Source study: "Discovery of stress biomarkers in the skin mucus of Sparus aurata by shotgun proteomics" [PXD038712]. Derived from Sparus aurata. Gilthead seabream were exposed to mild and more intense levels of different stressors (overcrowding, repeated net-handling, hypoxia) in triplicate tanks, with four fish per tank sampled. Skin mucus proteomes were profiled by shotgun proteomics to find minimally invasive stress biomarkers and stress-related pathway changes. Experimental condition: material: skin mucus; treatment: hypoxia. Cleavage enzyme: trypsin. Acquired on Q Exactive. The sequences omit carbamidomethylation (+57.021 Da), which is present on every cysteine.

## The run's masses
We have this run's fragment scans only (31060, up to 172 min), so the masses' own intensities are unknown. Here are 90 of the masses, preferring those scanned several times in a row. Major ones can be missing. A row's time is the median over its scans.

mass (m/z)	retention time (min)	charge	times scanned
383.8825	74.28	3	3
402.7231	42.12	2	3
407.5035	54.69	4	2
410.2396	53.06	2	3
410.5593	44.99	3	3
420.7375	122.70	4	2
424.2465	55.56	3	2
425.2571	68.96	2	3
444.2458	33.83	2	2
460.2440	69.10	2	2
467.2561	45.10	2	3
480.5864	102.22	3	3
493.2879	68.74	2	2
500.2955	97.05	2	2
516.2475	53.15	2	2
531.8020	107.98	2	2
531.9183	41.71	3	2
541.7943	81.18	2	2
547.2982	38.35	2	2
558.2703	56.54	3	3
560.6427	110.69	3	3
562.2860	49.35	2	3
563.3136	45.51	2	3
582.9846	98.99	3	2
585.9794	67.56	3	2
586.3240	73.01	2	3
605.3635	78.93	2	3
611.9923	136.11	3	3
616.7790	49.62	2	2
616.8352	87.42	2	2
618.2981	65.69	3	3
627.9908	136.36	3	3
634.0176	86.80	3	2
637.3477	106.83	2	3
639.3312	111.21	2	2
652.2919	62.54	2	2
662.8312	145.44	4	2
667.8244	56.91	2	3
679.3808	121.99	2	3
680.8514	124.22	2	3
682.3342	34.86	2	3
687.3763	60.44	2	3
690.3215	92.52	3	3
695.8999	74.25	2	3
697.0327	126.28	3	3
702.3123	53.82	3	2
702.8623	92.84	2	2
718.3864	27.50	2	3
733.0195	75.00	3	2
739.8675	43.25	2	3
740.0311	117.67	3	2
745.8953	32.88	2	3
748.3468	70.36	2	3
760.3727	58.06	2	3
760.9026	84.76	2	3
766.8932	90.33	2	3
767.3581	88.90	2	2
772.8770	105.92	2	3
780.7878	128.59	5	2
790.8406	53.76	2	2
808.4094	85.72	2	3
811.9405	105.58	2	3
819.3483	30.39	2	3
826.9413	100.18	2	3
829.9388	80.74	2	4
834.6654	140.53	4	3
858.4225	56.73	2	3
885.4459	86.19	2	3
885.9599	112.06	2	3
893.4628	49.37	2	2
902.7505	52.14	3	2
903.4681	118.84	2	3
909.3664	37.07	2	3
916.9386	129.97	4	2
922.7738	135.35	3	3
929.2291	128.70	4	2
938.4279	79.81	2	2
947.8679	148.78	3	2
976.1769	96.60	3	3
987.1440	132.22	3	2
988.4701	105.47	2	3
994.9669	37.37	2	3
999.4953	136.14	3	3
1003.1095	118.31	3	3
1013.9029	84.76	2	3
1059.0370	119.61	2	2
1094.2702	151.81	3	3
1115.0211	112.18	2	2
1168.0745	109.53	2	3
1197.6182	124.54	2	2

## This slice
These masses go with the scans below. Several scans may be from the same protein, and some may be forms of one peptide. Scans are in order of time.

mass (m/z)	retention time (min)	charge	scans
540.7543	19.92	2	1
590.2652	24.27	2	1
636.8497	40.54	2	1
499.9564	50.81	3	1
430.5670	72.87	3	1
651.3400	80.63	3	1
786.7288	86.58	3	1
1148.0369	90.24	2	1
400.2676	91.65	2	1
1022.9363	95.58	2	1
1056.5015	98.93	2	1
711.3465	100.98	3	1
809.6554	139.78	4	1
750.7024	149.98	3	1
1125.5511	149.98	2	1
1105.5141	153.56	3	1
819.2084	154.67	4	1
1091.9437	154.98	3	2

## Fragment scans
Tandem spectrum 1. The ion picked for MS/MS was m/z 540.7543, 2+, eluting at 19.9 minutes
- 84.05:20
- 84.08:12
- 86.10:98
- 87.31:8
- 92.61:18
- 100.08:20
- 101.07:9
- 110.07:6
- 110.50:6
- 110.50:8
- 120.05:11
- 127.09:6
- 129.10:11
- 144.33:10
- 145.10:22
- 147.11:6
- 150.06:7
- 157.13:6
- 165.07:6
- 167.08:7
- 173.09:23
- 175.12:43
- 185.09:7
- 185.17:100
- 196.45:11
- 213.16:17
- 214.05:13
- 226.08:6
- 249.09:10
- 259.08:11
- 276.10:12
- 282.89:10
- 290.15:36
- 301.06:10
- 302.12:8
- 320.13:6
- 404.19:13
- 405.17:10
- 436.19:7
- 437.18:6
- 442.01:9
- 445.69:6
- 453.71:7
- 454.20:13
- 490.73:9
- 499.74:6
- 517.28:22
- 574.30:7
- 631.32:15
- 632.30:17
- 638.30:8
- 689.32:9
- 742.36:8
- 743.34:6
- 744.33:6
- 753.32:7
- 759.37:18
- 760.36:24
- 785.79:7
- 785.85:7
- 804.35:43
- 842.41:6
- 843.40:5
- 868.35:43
Match: VIDDTNM[Oxidation]TR
Reliability: 99%
Protein: Keratin 18b (LOC115584132, A0A671XAV3) (or a close relative)
Peak assignments: y1 at 175.12, y5 at 638.30, y6 at 753.32, y7 at 868.35, b2 at 213.16, y5-CH4SO at 574.30, y6-CH4SO at 689.32, y7-CH4SO at 804.35, a2 at 185.17, imm. L/I at 86.10

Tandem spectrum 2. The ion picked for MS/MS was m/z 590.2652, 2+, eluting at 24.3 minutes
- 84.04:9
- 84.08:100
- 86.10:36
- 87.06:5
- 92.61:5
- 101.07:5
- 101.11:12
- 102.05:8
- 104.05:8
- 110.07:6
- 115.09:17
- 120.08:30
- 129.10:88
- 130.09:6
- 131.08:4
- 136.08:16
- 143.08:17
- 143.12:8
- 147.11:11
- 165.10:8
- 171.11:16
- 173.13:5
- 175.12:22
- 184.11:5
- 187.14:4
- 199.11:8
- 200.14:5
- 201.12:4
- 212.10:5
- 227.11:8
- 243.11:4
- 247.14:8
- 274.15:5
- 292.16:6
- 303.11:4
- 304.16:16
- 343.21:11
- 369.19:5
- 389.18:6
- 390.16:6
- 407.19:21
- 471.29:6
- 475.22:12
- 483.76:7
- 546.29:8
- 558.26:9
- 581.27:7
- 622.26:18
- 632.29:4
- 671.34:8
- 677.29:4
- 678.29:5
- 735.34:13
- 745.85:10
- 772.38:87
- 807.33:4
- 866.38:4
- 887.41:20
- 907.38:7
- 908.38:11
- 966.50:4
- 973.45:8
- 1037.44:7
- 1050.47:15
Match: AAGGGMIM[Oxidation]GNER
Reliability: 99%
Protein: Keratin 18b (LOC115584132, A0A671XAV3) (or a close relative)
Peak assignments: y1 at 175.12, y2 at 304.16, y4 at 475.22, y5 at 622.26, y6 at 735.34, y7 at 866.38, y10 at 1037.44, b2 at 143.08, y5-CH4SO at 558.26, y6-CH4SO at 671.34, y10-CH4SO at 973.45, a2 at 115.09, imm. E-H2O at 84.04, imm. L/I at 86.10, imm. N at 87.06, imm. E at 102.05, imm. M at 104.05
Another precursor seems to contribute: KYDPELEER, charge 2, m/z 589.79; its peaks: b2 at 292.16, b3 at 407.19, y4 at 546.29, y6 at 772.38, y7 at 887.41, y8 at 1050.47

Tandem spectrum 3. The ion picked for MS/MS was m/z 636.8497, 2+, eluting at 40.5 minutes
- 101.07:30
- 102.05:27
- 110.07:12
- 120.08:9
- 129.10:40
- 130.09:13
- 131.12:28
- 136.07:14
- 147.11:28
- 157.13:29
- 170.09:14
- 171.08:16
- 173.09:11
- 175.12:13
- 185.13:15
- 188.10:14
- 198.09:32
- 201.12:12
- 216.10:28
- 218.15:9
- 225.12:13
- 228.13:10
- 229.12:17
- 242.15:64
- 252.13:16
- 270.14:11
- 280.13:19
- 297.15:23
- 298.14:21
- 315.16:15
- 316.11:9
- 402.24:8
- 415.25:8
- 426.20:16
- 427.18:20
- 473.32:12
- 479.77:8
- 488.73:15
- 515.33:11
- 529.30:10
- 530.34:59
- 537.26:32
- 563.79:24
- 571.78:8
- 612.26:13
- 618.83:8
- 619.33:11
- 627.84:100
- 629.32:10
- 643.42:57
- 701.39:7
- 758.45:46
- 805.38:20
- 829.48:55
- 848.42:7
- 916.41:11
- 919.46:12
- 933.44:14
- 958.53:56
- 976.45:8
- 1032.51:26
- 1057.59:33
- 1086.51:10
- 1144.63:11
Match: QSVEADIGGLRK
Reliability: 99%
Protein: Keratin 18b (LOC115584132, A0A671XAV3) (or a close relative)
Peak assignments: y1 at 147.11, y4 at 473.32, y5 at 530.34, y6 at 643.42, y7 at 758.45, y8 at 829.48, y8++ at 415.25, y9 at 958.53, y9++ at 479.77, y10 at 1057.59, y10++ at 529.30, y11 at 1144.63, b2 at 216.10, b3 at 315.16, b11++ at 563.79, y1-H2O at 129.10, y1-NH3 at 130.09, b2-H2O at 198.09, b3-H2O at 297.15, b3-NH3 at 298.14, b4-H2O at 426.20, b4-NH3 at 427.18, b6-H2O at 612.26, a1 at 101.07, a2 at 188.10, precursor-H2O++ at 627.84, int. VE-CO at 201.12, int. IGG at 228.13, int. VE at 229.12, int. EAD at 316.11, imm. E at 102.05

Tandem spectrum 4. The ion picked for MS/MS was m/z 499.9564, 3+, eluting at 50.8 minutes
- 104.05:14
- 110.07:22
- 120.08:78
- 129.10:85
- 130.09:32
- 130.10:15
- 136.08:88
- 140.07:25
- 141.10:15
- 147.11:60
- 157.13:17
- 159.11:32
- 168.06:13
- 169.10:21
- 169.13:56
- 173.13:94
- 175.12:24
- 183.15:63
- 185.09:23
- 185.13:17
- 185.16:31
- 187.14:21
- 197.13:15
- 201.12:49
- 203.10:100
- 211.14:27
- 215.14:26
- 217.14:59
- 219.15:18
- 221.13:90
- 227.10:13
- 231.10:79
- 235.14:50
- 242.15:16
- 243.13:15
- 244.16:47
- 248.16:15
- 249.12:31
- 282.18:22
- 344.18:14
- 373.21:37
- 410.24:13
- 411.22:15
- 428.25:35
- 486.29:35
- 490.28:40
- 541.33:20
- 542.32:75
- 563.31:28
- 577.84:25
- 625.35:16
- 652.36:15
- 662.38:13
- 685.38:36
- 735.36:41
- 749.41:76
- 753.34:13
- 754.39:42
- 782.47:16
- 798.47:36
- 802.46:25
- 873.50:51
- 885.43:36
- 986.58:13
Match: TEIAPIATSKLPEK
Reliability: 99%
Protein: Coatomer subunit gamma (COPG2, A0A671Z1E9)
Peak assignments: y1 at 147.11, y3 at 373.21, y4 at 486.29, y7 at 802.46, y8 at 873.50, y9 at 986.58, y10++ at 542.32, y11++ at 577.84, b2 at 231.10, b3 at 344.18, b6 at 625.35, y1-H2O at 129.10, y1-NH3 at 130.09, y8-H2O++ at 428.25, a2 at 203.10, int. IAP at 282.18, int. EIAP at 411.22

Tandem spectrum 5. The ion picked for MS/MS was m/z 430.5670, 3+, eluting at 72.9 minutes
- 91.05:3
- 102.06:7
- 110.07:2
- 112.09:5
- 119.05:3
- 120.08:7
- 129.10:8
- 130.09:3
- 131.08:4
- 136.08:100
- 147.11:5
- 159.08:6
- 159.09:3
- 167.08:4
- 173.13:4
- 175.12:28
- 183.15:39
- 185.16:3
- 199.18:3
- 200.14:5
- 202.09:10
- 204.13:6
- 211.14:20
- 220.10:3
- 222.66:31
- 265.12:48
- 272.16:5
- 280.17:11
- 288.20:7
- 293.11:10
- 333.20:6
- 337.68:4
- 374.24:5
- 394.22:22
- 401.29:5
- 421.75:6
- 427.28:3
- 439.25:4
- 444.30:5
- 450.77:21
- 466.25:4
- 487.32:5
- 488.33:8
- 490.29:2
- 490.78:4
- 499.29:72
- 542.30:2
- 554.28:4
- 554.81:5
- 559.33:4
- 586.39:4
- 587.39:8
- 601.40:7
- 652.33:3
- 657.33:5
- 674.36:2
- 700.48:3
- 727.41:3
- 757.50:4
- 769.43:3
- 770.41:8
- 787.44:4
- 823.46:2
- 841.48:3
Match: YEPIIDDLRR
Reliability: 99%
Protein: Keratin 18b (LOC115584132, A0A671XAV3) (or a close relative)
Peak assignments: y1 at 175.12, y3 at 444.30, y3++ at 222.66, y4 at 559.33, y4++ at 280.17, y5 at 674.36, y5++ at 337.68, y6 at 787.44, y6++ at 394.22, y7++ at 450.77, y8++ at 499.29, y8+++ at 333.20, b2 at 293.11, y3-NH3 at 427.28, y4-NH3 at 542.30, y5-NH3 at 657.33, y6-H2O at 769.43, y6-NH3 at 770.41, y8-H2O++ at 490.29, y8-NH3++ at 490.78, y9-H2O++ at 554.81, a2 at 265.12, int. PI-CO at 183.15, int. PI at 211.14, int. PIID at 439.25, int. PIIDD at 554.28, imm. E at 102.06, imm. R-NH3 at 112.09, imm. Y at 136.08

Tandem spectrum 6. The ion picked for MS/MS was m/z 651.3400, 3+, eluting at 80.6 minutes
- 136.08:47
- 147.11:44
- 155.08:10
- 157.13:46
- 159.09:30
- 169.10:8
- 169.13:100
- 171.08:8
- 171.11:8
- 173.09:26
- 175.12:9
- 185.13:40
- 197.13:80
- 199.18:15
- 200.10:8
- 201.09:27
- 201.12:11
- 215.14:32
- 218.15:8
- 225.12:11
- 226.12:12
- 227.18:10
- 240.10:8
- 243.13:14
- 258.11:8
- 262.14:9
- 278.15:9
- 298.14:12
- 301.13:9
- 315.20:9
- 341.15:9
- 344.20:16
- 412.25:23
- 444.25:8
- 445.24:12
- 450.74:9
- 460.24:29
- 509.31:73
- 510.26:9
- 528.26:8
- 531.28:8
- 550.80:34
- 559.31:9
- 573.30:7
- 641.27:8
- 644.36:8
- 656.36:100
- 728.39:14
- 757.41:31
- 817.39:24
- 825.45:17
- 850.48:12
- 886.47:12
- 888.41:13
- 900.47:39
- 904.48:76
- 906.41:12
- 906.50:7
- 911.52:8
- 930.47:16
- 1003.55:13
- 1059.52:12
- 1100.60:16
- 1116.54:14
Match: DDGKLEFTPVNGAVPPPAK
Reliability: 90%
Protein: non-specific serine/threonine protein kinase (VRK1, A0A671XG79)
Peak assignments: y1 at 147.11, y2 at 218.15, y3 at 315.20, y4 at 412.25, y5 at 509.31, y9 at 850.48, y2-NH3 at 201.12, b6-NH3 at 641.27, b8-H2O at 888.41
Another precursor seems to contribute: AEPVFTPPSIDK, charge 2, m/z 650.85; its peaks: b2 at 201.09, y2 at 262.14, b3 at 298.14, y5 at 559.31, y6 at 656.36, y7 at 757.41, y8 at 904.48, y9 at 1003.55, y10 at 1100.60

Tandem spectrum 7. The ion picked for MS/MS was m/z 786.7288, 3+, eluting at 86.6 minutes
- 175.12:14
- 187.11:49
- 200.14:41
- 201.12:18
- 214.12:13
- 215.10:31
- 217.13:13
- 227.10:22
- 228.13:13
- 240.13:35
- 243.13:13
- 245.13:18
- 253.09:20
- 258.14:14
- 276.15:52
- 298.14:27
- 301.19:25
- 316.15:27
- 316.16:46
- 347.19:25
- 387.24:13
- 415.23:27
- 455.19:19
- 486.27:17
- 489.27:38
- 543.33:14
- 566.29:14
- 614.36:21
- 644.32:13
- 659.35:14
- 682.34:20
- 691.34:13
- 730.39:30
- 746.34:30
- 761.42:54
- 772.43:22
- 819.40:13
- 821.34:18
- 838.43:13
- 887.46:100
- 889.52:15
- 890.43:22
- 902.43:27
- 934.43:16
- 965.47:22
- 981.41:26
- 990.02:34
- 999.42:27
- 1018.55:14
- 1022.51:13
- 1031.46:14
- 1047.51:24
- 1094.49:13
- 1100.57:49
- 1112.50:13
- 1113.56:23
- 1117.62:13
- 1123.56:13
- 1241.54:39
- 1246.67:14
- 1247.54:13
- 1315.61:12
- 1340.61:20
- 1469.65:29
Match: DVTIHDCGTIEVEKPFAVAKE
Reliability: 99%
Protein: Peptidyl-prolyl cis-trans isomerase (PPIB, A0A671WUB1)
Peak assignments: y2 at 276.15, y3 at 347.19, y7 at 761.42, y8 at 889.52, y9 at 1018.55, y10 at 1117.62, y11 at 1246.67, y17++ at 965.47, b2 at 215.10, b3 at 316.15, b5 at 566.29, b9 at 999.42, b10 at 1112.50, b11 at 1241.54, b12 at 1340.61, b13 at 1469.65, y2-H2O at 258.14, y20-NH3++ at 1113.56, b3-H2O at 298.14, b9-H2O at 981.41, b10-H2O at 1094.49, a2 at 187.11, int. PFA at 316.16, int. PFAV at 415.23, int. PFAVA at 486.27, int. PFAVAK at 614.36
Another precursor seems to contribute: RPELYLDPESEEGVTYTSM[Oxidation]K, charge 3, m/z 787.37; its peaks: b5 at 659.35, y6 at 746.34, b6 at 772.43, b7 at 887.46, y8 at 902.43, y9 at 1031.46, y11 at 1247.54

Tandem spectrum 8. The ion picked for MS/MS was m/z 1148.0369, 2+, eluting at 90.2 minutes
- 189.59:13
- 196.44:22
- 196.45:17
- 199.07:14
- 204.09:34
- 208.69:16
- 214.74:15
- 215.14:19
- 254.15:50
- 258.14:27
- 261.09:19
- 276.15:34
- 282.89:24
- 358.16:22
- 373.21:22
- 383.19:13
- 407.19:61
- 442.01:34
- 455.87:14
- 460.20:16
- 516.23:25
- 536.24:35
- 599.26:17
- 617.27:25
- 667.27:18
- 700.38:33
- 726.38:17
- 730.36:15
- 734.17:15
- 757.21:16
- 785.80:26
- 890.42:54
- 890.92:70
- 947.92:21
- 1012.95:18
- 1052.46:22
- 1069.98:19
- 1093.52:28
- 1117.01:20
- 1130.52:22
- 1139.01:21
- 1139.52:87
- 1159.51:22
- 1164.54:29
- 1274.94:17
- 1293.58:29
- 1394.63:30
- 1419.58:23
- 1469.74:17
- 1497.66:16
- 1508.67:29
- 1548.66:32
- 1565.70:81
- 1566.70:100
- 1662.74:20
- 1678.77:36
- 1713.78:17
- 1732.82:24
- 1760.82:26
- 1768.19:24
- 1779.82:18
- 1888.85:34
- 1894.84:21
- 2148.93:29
Match: ASLEDTLGNTELRNNMEMEK
Reliability: 99%
Protein: Keratin 18b (LOC115584132, A0A671XAV3) (or a close relative)
Peak assignments: y2 at 276.15, y3 at 407.19, y4 at 536.24, y5 at 667.27, y9 at 1164.54, y10 at 1293.58, y11 at 1394.63, y12 at 1508.67, y13 at 1565.70, y14 at 1678.77, y15 at 1779.82, y15++ at 890.42, y16 at 1894.84, y16++ at 947.92, b5 at 516.23, b6 at 617.27, b7 at 730.36, b17 at 1888.85, b19 at 2148.93, y2-H2O at 258.14, y13-NH3 at 1548.66, b3-H2O at 254.15, b4-H2O at 383.19, b6-H2O at 599.26, precursor-H2O++ at 1139.01, precursor-NH3++ at 1139.52, int. TL at 215.14, int. ME at 261.09, int. LED at 358.16, y15++ isotope at 890.92, y13 isotope at 1566.70

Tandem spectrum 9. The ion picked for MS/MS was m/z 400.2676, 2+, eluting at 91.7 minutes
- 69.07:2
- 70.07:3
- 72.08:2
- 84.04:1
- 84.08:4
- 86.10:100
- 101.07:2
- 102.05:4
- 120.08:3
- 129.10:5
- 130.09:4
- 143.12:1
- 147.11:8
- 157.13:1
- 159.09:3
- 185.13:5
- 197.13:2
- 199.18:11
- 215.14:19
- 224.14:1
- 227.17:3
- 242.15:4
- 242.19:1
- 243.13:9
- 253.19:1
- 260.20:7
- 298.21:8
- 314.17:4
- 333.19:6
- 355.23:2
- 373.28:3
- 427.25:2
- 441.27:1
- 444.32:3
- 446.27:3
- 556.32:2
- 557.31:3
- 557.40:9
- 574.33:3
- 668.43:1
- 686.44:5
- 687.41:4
Match: IELAILK
Reliability: 85%
Next best: LELALLK [15%]
Protein: mitogen-activated protein kinase kinase (MAP2K6, A0A671YP90)
Peak assignments, assuming the first: y1 at 147.11, y2 at 260.20, y3 at 373.28, y4 at 444.32, y5 at 557.40, y6 at 686.44, b2 at 243.13, b4 at 427.25, y1-H2O at 129.10, y1-NH3 at 130.09, y2-H2O at 242.19, y6-H2O at 668.43, a2 at 215.14, int. LA-CO at 157.13, int. LA at 185.13, int. IL-CO at 199.18, int. IL at 227.17, int. LAI at 298.21, int. ELA at 314.17, imm. E-H2O at 84.04, imm. K-NH3 at 84.08, imm. L/I at 86.10, imm. E at 102.05

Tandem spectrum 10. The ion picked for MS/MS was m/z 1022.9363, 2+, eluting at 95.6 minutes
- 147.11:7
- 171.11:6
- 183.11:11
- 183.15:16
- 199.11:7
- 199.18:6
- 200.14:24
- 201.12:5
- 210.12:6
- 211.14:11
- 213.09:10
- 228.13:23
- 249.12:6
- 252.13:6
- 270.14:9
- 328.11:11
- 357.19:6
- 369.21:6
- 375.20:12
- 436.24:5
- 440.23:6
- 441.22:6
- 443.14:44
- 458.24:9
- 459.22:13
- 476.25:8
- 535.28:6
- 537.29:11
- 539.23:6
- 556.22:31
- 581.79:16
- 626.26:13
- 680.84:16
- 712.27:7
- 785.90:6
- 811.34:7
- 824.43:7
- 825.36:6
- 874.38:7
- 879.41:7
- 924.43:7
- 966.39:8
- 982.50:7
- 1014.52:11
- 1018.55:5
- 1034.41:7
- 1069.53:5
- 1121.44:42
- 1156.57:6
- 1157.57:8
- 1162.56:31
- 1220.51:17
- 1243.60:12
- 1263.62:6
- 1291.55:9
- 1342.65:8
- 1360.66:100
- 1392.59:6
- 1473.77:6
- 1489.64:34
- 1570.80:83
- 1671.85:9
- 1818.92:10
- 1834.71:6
Match: LPDDDPTAVSCTFSCTMK
Reliability: 99%
Protein: Coatomer subunit gamma (COPG2, A0A671Z1E9)
Peak assignments: y1 at 147.11, y4 at 539.23, y5 at 626.26, y7 at 874.38, y8 at 1034.41, y9 at 1121.44, y10 at 1220.51, y11 at 1291.55, y12 at 1392.59, y13 at 1489.64, y16 at 1834.71, y17++ at 966.39, b2 at 211.14, b5 at 556.22, b8 at 825.36, b9 at 924.43, a2 at 183.15, int. PTA-H2O at 252.13, int. PTA at 270.14, int. PDD at 328.11, int. PTAV at 369.21, int. PDDD at 443.14
Another precursor seems to contribute: QVFTPLPTPSVNTESSVSR, charge 2, m/z 1023.53; its peaks: b2 at 228.13, b3 at 375.20, b4 at 476.25, y5 at 535.28, y8 at 879.41, y11 at 1162.56, y12 at 1263.62, y13 at 1360.66, y15 at 1570.80, y16 at 1671.85, y17 at 1818.92

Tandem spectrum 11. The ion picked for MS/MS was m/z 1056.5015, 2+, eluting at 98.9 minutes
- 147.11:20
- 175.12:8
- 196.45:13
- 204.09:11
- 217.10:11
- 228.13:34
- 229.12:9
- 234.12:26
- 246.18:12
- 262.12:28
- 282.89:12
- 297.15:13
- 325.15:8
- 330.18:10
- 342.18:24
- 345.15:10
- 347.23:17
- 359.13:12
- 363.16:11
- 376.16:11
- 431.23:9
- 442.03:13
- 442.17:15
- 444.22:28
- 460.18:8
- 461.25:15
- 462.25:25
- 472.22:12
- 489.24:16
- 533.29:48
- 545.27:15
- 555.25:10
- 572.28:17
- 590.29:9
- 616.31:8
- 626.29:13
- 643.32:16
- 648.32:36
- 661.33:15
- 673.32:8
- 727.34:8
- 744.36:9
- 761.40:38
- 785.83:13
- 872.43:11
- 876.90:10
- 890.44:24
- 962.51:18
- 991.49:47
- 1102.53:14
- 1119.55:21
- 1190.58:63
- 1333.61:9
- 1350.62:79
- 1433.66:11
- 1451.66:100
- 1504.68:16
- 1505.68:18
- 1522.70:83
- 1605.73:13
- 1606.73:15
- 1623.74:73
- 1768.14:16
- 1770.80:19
Match: GGINFTATCAQTELDADTVK
Reliability: 99%
Protein: Developmentally-regulated GTP-binding protein 1 (DRG1, A0A671YBN4)
Peak assignments: y1 at 147.11, y2 at 246.18, y3 at 347.23, y4 at 462.25, y5 at 533.29, y6 at 648.32, y7 at 761.40, y8 at 890.44, y9 at 991.49, y10 at 1119.55, y11 at 1190.58, y12 at 1350.62, y13 at 1451.66, y14 at 1522.70, y15 at 1623.74, y16 at 1770.80, b3 at 228.13, b4 at 342.18, b5 at 489.24, b6 at 590.29, b7 at 661.33, y8-H2O at 872.43, y10-NH3 at 1102.53, y13-H2O at 1433.66, y14-H2O at 1504.68, y14-NH3 at 1505.68, y15-H2O at 1605.73, y16-H2O++ at 876.90, b4-NH3 at 325.15, b5-NH3 at 472.22, b6-H2O at 572.28, b7-H2O at 643.32, b8-H2O at 744.36, a5 at 461.25, int. LD at 229.12, int. NF-CO at 234.12, int. NF at 262.12, int. NFT-H2O at 345.15, int. NFT at 363.16, y15-H2O isotope at 1606.73

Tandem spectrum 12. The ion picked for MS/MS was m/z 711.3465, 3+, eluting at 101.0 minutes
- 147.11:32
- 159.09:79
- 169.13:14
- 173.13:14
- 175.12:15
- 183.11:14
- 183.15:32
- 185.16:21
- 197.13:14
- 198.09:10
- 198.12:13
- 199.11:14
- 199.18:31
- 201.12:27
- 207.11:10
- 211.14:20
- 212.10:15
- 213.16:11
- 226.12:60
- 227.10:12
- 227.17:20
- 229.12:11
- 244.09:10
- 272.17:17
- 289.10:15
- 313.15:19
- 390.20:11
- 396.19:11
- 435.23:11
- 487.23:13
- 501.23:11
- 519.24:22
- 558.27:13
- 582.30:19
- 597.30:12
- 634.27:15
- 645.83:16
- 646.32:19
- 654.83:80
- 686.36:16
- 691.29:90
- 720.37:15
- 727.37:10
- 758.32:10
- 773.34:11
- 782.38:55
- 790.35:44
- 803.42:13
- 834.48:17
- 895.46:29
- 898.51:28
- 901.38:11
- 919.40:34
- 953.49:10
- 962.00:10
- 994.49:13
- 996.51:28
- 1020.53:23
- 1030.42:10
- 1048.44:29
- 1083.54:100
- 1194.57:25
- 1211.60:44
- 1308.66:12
Match: VLKPNFGAAWEEVGDENEK
Reliability: 99%
Protein: Coatomer subunit gamma (COPG2, A0A671Z1E9)
Peak assignments: y1 at 147.11, y3 at 390.20, y4 at 519.24, y5 at 634.27, y6 at 691.29, y7 at 790.35, y8 at 919.40, y9 at 1048.44, b2 at 213.16, b9 at 898.51, y4-H2O at 501.23, y8-H2O at 901.38, y9-H2O at 1030.42, b4-NH3++ at 211.14, a2 at 185.16, int. PNFGA at 487.23, int. PNFGAA at 558.27, imm. W at 159.09

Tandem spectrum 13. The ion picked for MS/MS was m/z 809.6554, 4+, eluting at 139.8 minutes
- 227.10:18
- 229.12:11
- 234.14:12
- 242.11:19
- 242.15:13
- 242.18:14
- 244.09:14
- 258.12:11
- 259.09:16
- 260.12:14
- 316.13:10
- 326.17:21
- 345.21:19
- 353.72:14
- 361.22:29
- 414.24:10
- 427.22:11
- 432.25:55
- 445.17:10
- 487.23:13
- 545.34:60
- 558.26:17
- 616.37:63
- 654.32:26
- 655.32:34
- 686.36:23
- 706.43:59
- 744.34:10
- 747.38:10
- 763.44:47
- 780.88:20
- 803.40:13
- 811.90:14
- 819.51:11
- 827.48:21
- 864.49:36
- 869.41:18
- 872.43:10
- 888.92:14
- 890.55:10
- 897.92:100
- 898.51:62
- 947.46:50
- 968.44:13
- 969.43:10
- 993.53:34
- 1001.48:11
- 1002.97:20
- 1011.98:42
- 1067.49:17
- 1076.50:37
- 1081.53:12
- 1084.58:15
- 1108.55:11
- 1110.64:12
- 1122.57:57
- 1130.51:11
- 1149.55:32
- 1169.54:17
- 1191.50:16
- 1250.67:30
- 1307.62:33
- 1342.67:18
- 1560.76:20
Match: VLKPNFGAAWEEVGDENEKEETFALASVR
Reliability: 99%
Protein: Coatomer subunit gamma (COPG2, A0A671Z1E9)
Peak assignments: y3 at 361.22, y4 at 432.25, y5 at 545.34, y6 at 616.37, y7 at 763.44, y8 at 864.49, y9 at 993.53, y10 at 1122.57, y11 at 1250.67, y13++ at 747.38, y14++ at 811.90, y15++ at 869.41, y16++ at 897.92, y17++ at 947.46, y18++ at 1011.98, y19++ at 1076.50, y20++ at 1169.54, b8 at 827.48, b8++ at 414.24, b9 at 898.51, b10 at 1084.58, b12 at 1342.67, y16-H2O++ at 888.92, y18-H2O++ at 1002.97, y19-H2O++ at 1067.49, int. EV at 229.12, int. LK at 242.18, int. EN at 244.09, int. AW at 258.12, int. EE at 259.09, int. WE at 316.13, int. WEE at 445.17, int. PNFGA at 487.23, int. PNFGAA at 558.26

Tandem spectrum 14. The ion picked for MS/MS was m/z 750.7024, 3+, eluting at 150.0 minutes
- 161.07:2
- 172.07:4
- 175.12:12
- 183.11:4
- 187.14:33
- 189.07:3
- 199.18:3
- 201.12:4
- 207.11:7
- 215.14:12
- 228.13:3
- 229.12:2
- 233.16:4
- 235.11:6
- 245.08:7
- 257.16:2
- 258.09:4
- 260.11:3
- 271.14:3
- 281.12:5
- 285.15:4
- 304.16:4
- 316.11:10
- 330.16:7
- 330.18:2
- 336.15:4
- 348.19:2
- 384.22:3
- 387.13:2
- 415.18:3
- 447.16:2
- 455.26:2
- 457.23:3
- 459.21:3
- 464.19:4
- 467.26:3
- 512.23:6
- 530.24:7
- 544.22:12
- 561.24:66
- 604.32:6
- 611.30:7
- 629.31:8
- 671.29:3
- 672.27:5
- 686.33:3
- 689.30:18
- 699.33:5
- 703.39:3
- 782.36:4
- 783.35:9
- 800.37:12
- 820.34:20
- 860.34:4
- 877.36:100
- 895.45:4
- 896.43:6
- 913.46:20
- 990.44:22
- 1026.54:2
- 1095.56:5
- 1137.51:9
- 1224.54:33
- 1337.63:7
Match: TLDEAVGNIISFLGMQPCER
Reliability: 99%
Protein: Coatomer subunit gamma (COPG2, A0A671Z1E9)
Peak assignments: y1 at 175.12, y2 at 304.16, y3 at 464.19, y4 at 561.24, y4++ at 281.12, y5 at 689.30, y6 at 820.34, y7 at 877.36, y8 at 990.44, y9 at 1137.51, y10 at 1224.54, y11 at 1337.63, b2 at 215.14, b3 at 330.16, b4 at 459.21, b5 at 530.24, b6 at 629.31, b7 at 686.33, b8 at 800.37, b9 at 913.46, b10 at 1026.54, y3-NH3 at 447.16, y4-NH3 at 544.22, y5-H2O at 671.29, y5-NH3 at 672.27, y5-H2O++ at 336.15, y7-NH3 at 860.34, b5-H2O at 512.23, b6-H2O at 611.30, b8-H2O at 782.36, b8-NH3 at 783.35, b9-H2O at 895.45, b11-H2O at 1095.56, a2 at 187.14, int. GM-CO at 161.07, int. GN at 172.07, int. IS-H2O at 183.11, int. GM at 189.07, int. IS at 201.12, int. SF-CO at 207.11, int. NI at 228.13, int. LD at 229.12, int. SF at 235.11, int. DE at 245.08, int. PC at 258.09, int. MQ at 260.11, int. VGN at 271.14, int. GNI at 285.15, int. DEA at 316.11, int. ISF-H2O at 330.18, int. ISF at 348.19, int. VGNI at 384.22, int. PCE at 387.13, int. DEAV at 415.18

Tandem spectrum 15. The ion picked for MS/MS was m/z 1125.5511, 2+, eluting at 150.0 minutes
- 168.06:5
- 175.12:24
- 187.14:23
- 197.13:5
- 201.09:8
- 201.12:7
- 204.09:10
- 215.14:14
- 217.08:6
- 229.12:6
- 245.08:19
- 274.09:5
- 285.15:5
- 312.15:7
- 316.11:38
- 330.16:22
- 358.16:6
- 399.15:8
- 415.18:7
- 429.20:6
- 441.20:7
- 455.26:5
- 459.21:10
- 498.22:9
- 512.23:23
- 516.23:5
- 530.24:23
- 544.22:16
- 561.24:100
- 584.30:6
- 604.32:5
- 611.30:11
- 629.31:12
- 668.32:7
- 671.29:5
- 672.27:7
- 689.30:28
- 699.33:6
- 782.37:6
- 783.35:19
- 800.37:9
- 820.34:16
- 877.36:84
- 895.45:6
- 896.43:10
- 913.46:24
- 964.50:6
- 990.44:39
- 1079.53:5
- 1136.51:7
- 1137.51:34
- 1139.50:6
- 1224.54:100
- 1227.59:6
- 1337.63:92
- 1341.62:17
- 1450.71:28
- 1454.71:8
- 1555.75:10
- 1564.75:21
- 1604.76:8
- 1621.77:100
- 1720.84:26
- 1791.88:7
The same neutral mass as scan 14, at another charge and at about the same time. The peaks in common include that scan's y4, y5, y6, y7, y8, y9, y10 and y11.
Match: TLDEAVGNIISFLGMQPCER
Reliability: 99%
Protein: Coatomer subunit gamma (COPG2, A0A671Z1E9)
Peak assignments: y1 at 175.12, y4 at 561.24, y5 at 689.30, y6 at 820.34, y7 at 877.36, y8 at 990.44, y9 at 1137.51, y10 at 1224.54, y11 at 1337.63, y12 at 1450.71, y13 at 1564.75, y14 at 1621.77, y15 at 1720.84, y16 at 1791.88, y16++ at 896.43, b2 at 215.14, b3 at 330.16, b4 at 459.21, b5 at 530.24, b6 at 629.31, b8 at 800.37, b9 at 913.46, y4-NH3 at 544.22, y5-H2O at 671.29, y5-NH3 at 672.27, y14-NH3 at 1604.76, b2-H2O at 197.13, b3-H2O at 312.15, b4-H2O at 441.20, b5-H2O at 512.23, b6-H2O at 611.30, b7-H2O at 668.32, b8-H2O at 782.37, b8-NH3 at 783.35, b9-H2O at 895.45, a2 at 187.14, int. EA at 201.09, int. IS at 201.12, int. DE-CO at 217.08, int. LD at 229.12, int. DE at 245.08, int. GNI at 285.15, int. DEA at 316.11, int. LDE at 358.16, int. DEAV at 415.18, int. LDEA at 429.20

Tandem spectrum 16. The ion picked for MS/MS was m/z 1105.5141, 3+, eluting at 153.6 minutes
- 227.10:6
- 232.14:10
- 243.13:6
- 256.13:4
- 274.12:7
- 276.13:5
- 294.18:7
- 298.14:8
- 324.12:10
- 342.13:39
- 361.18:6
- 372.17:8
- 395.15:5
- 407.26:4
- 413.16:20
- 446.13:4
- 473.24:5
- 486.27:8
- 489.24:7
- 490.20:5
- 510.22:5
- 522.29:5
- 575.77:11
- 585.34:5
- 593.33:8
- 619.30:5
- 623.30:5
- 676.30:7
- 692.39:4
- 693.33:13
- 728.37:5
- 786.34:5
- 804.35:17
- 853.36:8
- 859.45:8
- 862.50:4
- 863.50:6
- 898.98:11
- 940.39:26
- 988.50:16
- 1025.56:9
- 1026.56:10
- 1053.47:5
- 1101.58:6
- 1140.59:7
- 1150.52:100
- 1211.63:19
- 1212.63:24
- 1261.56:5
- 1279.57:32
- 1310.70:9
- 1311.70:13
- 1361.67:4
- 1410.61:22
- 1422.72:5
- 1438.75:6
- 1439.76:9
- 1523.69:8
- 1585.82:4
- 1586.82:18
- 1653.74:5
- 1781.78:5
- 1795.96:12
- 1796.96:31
Match: LCSESVQPYLGSVLEELMEPISCGFQEGR
Reliability: 99%
Protein: Niban apoptosis regulator 1a (niban1a, A0A671URX7)
Peak assignments: y2 at 232.14, y3 at 361.18, y4 at 489.24, y6 at 693.33, y7 at 853.36, y8 at 940.39, y9 at 1053.47, y10 at 1150.52, y10++ at 575.77, y11 at 1279.57, y12 at 1410.61, y13 at 1523.69, y15 at 1781.78, b2 at 274.12, b4 at 490.20, b6 at 676.30, b7 at 804.35, y11-H2O at 1261.56, b7-H2O at 786.34, int. EP at 227.10, int. LE at 243.13, int. FQ at 276.13, int. LEE at 372.17
Another precursor seems to contribute: DPEAPIFQVADYGLVADLFK, charge 2, m/z 1104.57; its peaks: y2 at 294.18, b3 at 342.13, y3 at 407.26, b4 at 413.16, b5 at 510.22, y4 at 522.29, y5 at 593.33, b6 at 623.30, y6 at 692.39, y8 at 862.50, y9 at 1025.56, y10 at 1140.59, y11 at 1211.63, y12 at 1310.70, y13 at 1438.75, y14 at 1585.82, y16 at 1795.96

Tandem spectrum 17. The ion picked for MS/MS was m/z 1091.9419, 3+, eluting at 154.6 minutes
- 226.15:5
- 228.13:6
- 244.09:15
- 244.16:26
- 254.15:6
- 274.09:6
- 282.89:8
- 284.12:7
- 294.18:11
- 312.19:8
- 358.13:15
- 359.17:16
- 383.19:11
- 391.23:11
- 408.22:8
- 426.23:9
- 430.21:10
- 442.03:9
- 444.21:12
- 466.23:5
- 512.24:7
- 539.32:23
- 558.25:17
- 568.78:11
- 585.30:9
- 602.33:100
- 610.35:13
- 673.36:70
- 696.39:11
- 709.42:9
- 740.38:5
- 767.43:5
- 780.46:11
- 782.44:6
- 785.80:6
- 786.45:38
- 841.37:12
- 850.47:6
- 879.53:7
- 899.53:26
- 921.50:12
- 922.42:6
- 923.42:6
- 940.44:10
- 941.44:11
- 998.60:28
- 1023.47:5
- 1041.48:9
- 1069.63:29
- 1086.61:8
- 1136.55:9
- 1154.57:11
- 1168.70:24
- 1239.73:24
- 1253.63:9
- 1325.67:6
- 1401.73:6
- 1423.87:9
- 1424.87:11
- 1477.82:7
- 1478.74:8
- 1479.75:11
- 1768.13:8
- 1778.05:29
Match: TVNENPGEVTLVATAPLTNLAVAVLLAPNFPK
Reliability: 99%
Protein: a variant or close relative of Inosine-uridine preferring nucleoside hydrolase-like (LOC115576895, A0A671UFI0)
Peak assignments: y2 at 244.16, y3 at 391.23, y5 at 602.33, y6 at 673.36, y7 at 786.45, y8 at 899.53, y9 at 998.60, y10 at 1069.63, y11 at 1168.70, y12 at 1239.73, y17 at 1778.05, b4 at 444.21, b5 at 558.25, b8 at 841.37, b9 at 940.44, b10 at 1041.48, b11 at 1154.57, b12 at 1253.63, y2-H2O at 226.15, y5-NH3 at 585.30, b9-H2O at 922.42, b10-H2O at 1023.47, b11-H2O at 1136.55, b15-H2O at 1478.74, int. NL at 228.13, int. NE at 244.09, int. PGE at 284.12, int. PLT-H2O at 294.18, int. PLT at 312.19, int. NEN at 358.13, int. PNF at 359.17, int. PGEV at 383.19, int. PLTN at 426.23, int. APNF at 430.21, int. PLTNL at 539.32, int. PLTNLA at 610.35, b9-H2O isotope at 923.42, b9 isotope at 941.44, b15-H2O isotope at 1479.75

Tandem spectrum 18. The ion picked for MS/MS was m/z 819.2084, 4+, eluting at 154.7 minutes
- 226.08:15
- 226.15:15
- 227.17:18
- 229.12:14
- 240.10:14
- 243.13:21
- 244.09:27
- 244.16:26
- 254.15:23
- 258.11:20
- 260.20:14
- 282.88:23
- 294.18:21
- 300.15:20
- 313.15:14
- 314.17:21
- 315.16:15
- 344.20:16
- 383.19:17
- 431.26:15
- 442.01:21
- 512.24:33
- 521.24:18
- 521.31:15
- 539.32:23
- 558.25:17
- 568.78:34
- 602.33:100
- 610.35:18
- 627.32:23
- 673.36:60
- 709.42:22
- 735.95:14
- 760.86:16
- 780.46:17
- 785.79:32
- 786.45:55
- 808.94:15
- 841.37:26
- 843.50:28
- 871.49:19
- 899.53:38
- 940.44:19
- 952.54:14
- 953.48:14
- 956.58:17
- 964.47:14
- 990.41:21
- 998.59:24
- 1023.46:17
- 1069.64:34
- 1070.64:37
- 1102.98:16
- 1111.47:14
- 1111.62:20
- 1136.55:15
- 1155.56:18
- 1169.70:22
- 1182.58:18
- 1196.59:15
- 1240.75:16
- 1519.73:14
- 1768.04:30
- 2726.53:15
The same neutral mass as scan 17, in a different charge state and at about the same time. Shared peaks include scan 17's b9, y2, y5, y6, y7, y8, y9 and y10.
Match: TVNENPGEVTLVATAPLTNLAVAVLLAPNFPK
Reliability: 90%
Protein: a variant or close relative of Inosine-uridine preferring nucleoside hydrolase-like (LOC115576895, A0A671UFI0)
Peak assignments: y2 at 244.16, y5 at 602.33, y6 at 673.36, y7 at 786.45, y8 at 899.53, y9 at 998.59, y10 at 1069.64, b3 at 315.16, b5 at 558.25, b8 at 841.37, b9 at 940.44, y2-H2O at 226.15, b10-H2O at 1023.46, b11-H2O at 1136.55, int. PGEV at 383.19, int. PLTNL at 539.32, int. PLTNLA at 610.35, y10 isotope at 1070.64

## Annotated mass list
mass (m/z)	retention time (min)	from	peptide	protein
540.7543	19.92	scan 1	VIDDTNM[Oxidation]TR	Keratin 18b (A0A671XAV3) (or a close relative)
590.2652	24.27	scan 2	AAGGGMIM[Oxidation]GNER	Keratin 18b (A0A671XAV3) (or a close relative)
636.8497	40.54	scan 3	QSVEADIGGLRK	Keratin 18b (A0A671XAV3) (or a close relative)
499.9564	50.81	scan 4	TEIAPIATSKLPEK	COPG2
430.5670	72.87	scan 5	YEPIIDDLRR	Keratin 18b (A0A671XAV3) (or a close relative)
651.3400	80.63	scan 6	DDGKLEFTPVNGAVPPPAK	VRK1
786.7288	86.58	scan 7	DVTIHDCGTIEVEKPFAVAKE	PPIB
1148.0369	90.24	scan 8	ASLEDTLGNTELRNNMEMEK	Keratin 18b (A0A671XAV3) (or a close relative)
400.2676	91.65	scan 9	IELAILK	MAP2K6
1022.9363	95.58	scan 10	LPDDDPTAVSCTFSCTMK	COPG2
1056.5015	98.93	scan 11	GGINFTATCAQTELDADTVK	DRG1
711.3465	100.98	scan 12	VLKPNFGAAWEEVGDENEK	COPG2
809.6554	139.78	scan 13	VLKPNFGAAWEEVGDENEKEETFALASVR	COPG2
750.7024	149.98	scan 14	TLDEAVGNIISFLGMQPCER	COPG2
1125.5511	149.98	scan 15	TLDEAVGNIISFLGMQPCER	COPG2
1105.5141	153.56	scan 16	LCSESVQPYLGSVLEELMEPISCGFQEGR	niban1a
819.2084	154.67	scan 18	TVNENPGEVTLVATAPLTNLAVAVLLAPNFPK	a variant or close relative of Inosine-uridine preferring nucleoside hydrolase-like (A0A671UFI0)
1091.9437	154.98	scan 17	TVNENPGEVTLVATAPLTNLAVAVLLAPNFPK	a variant or close relative of Inosine-uridine preferring nucleoside hydrolase-like (A0A671UFI0)

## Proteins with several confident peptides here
- Scans 1, 2, 3, 5 and 8: 5 peptides of Keratin 18b (LOC115584132, A0A671XAV3). These scans cover residues 79-90, 138-147, 185-205 and 327-346 of its 411 residues.
- Scans 4, 10, 12, 13, 14 and 15: 5 peptides of Coatomer subunit gamma (COPG2, A0A671Z1E9). These scans cover residues 591-604, 711-728 and 766-814 of its 873 residues.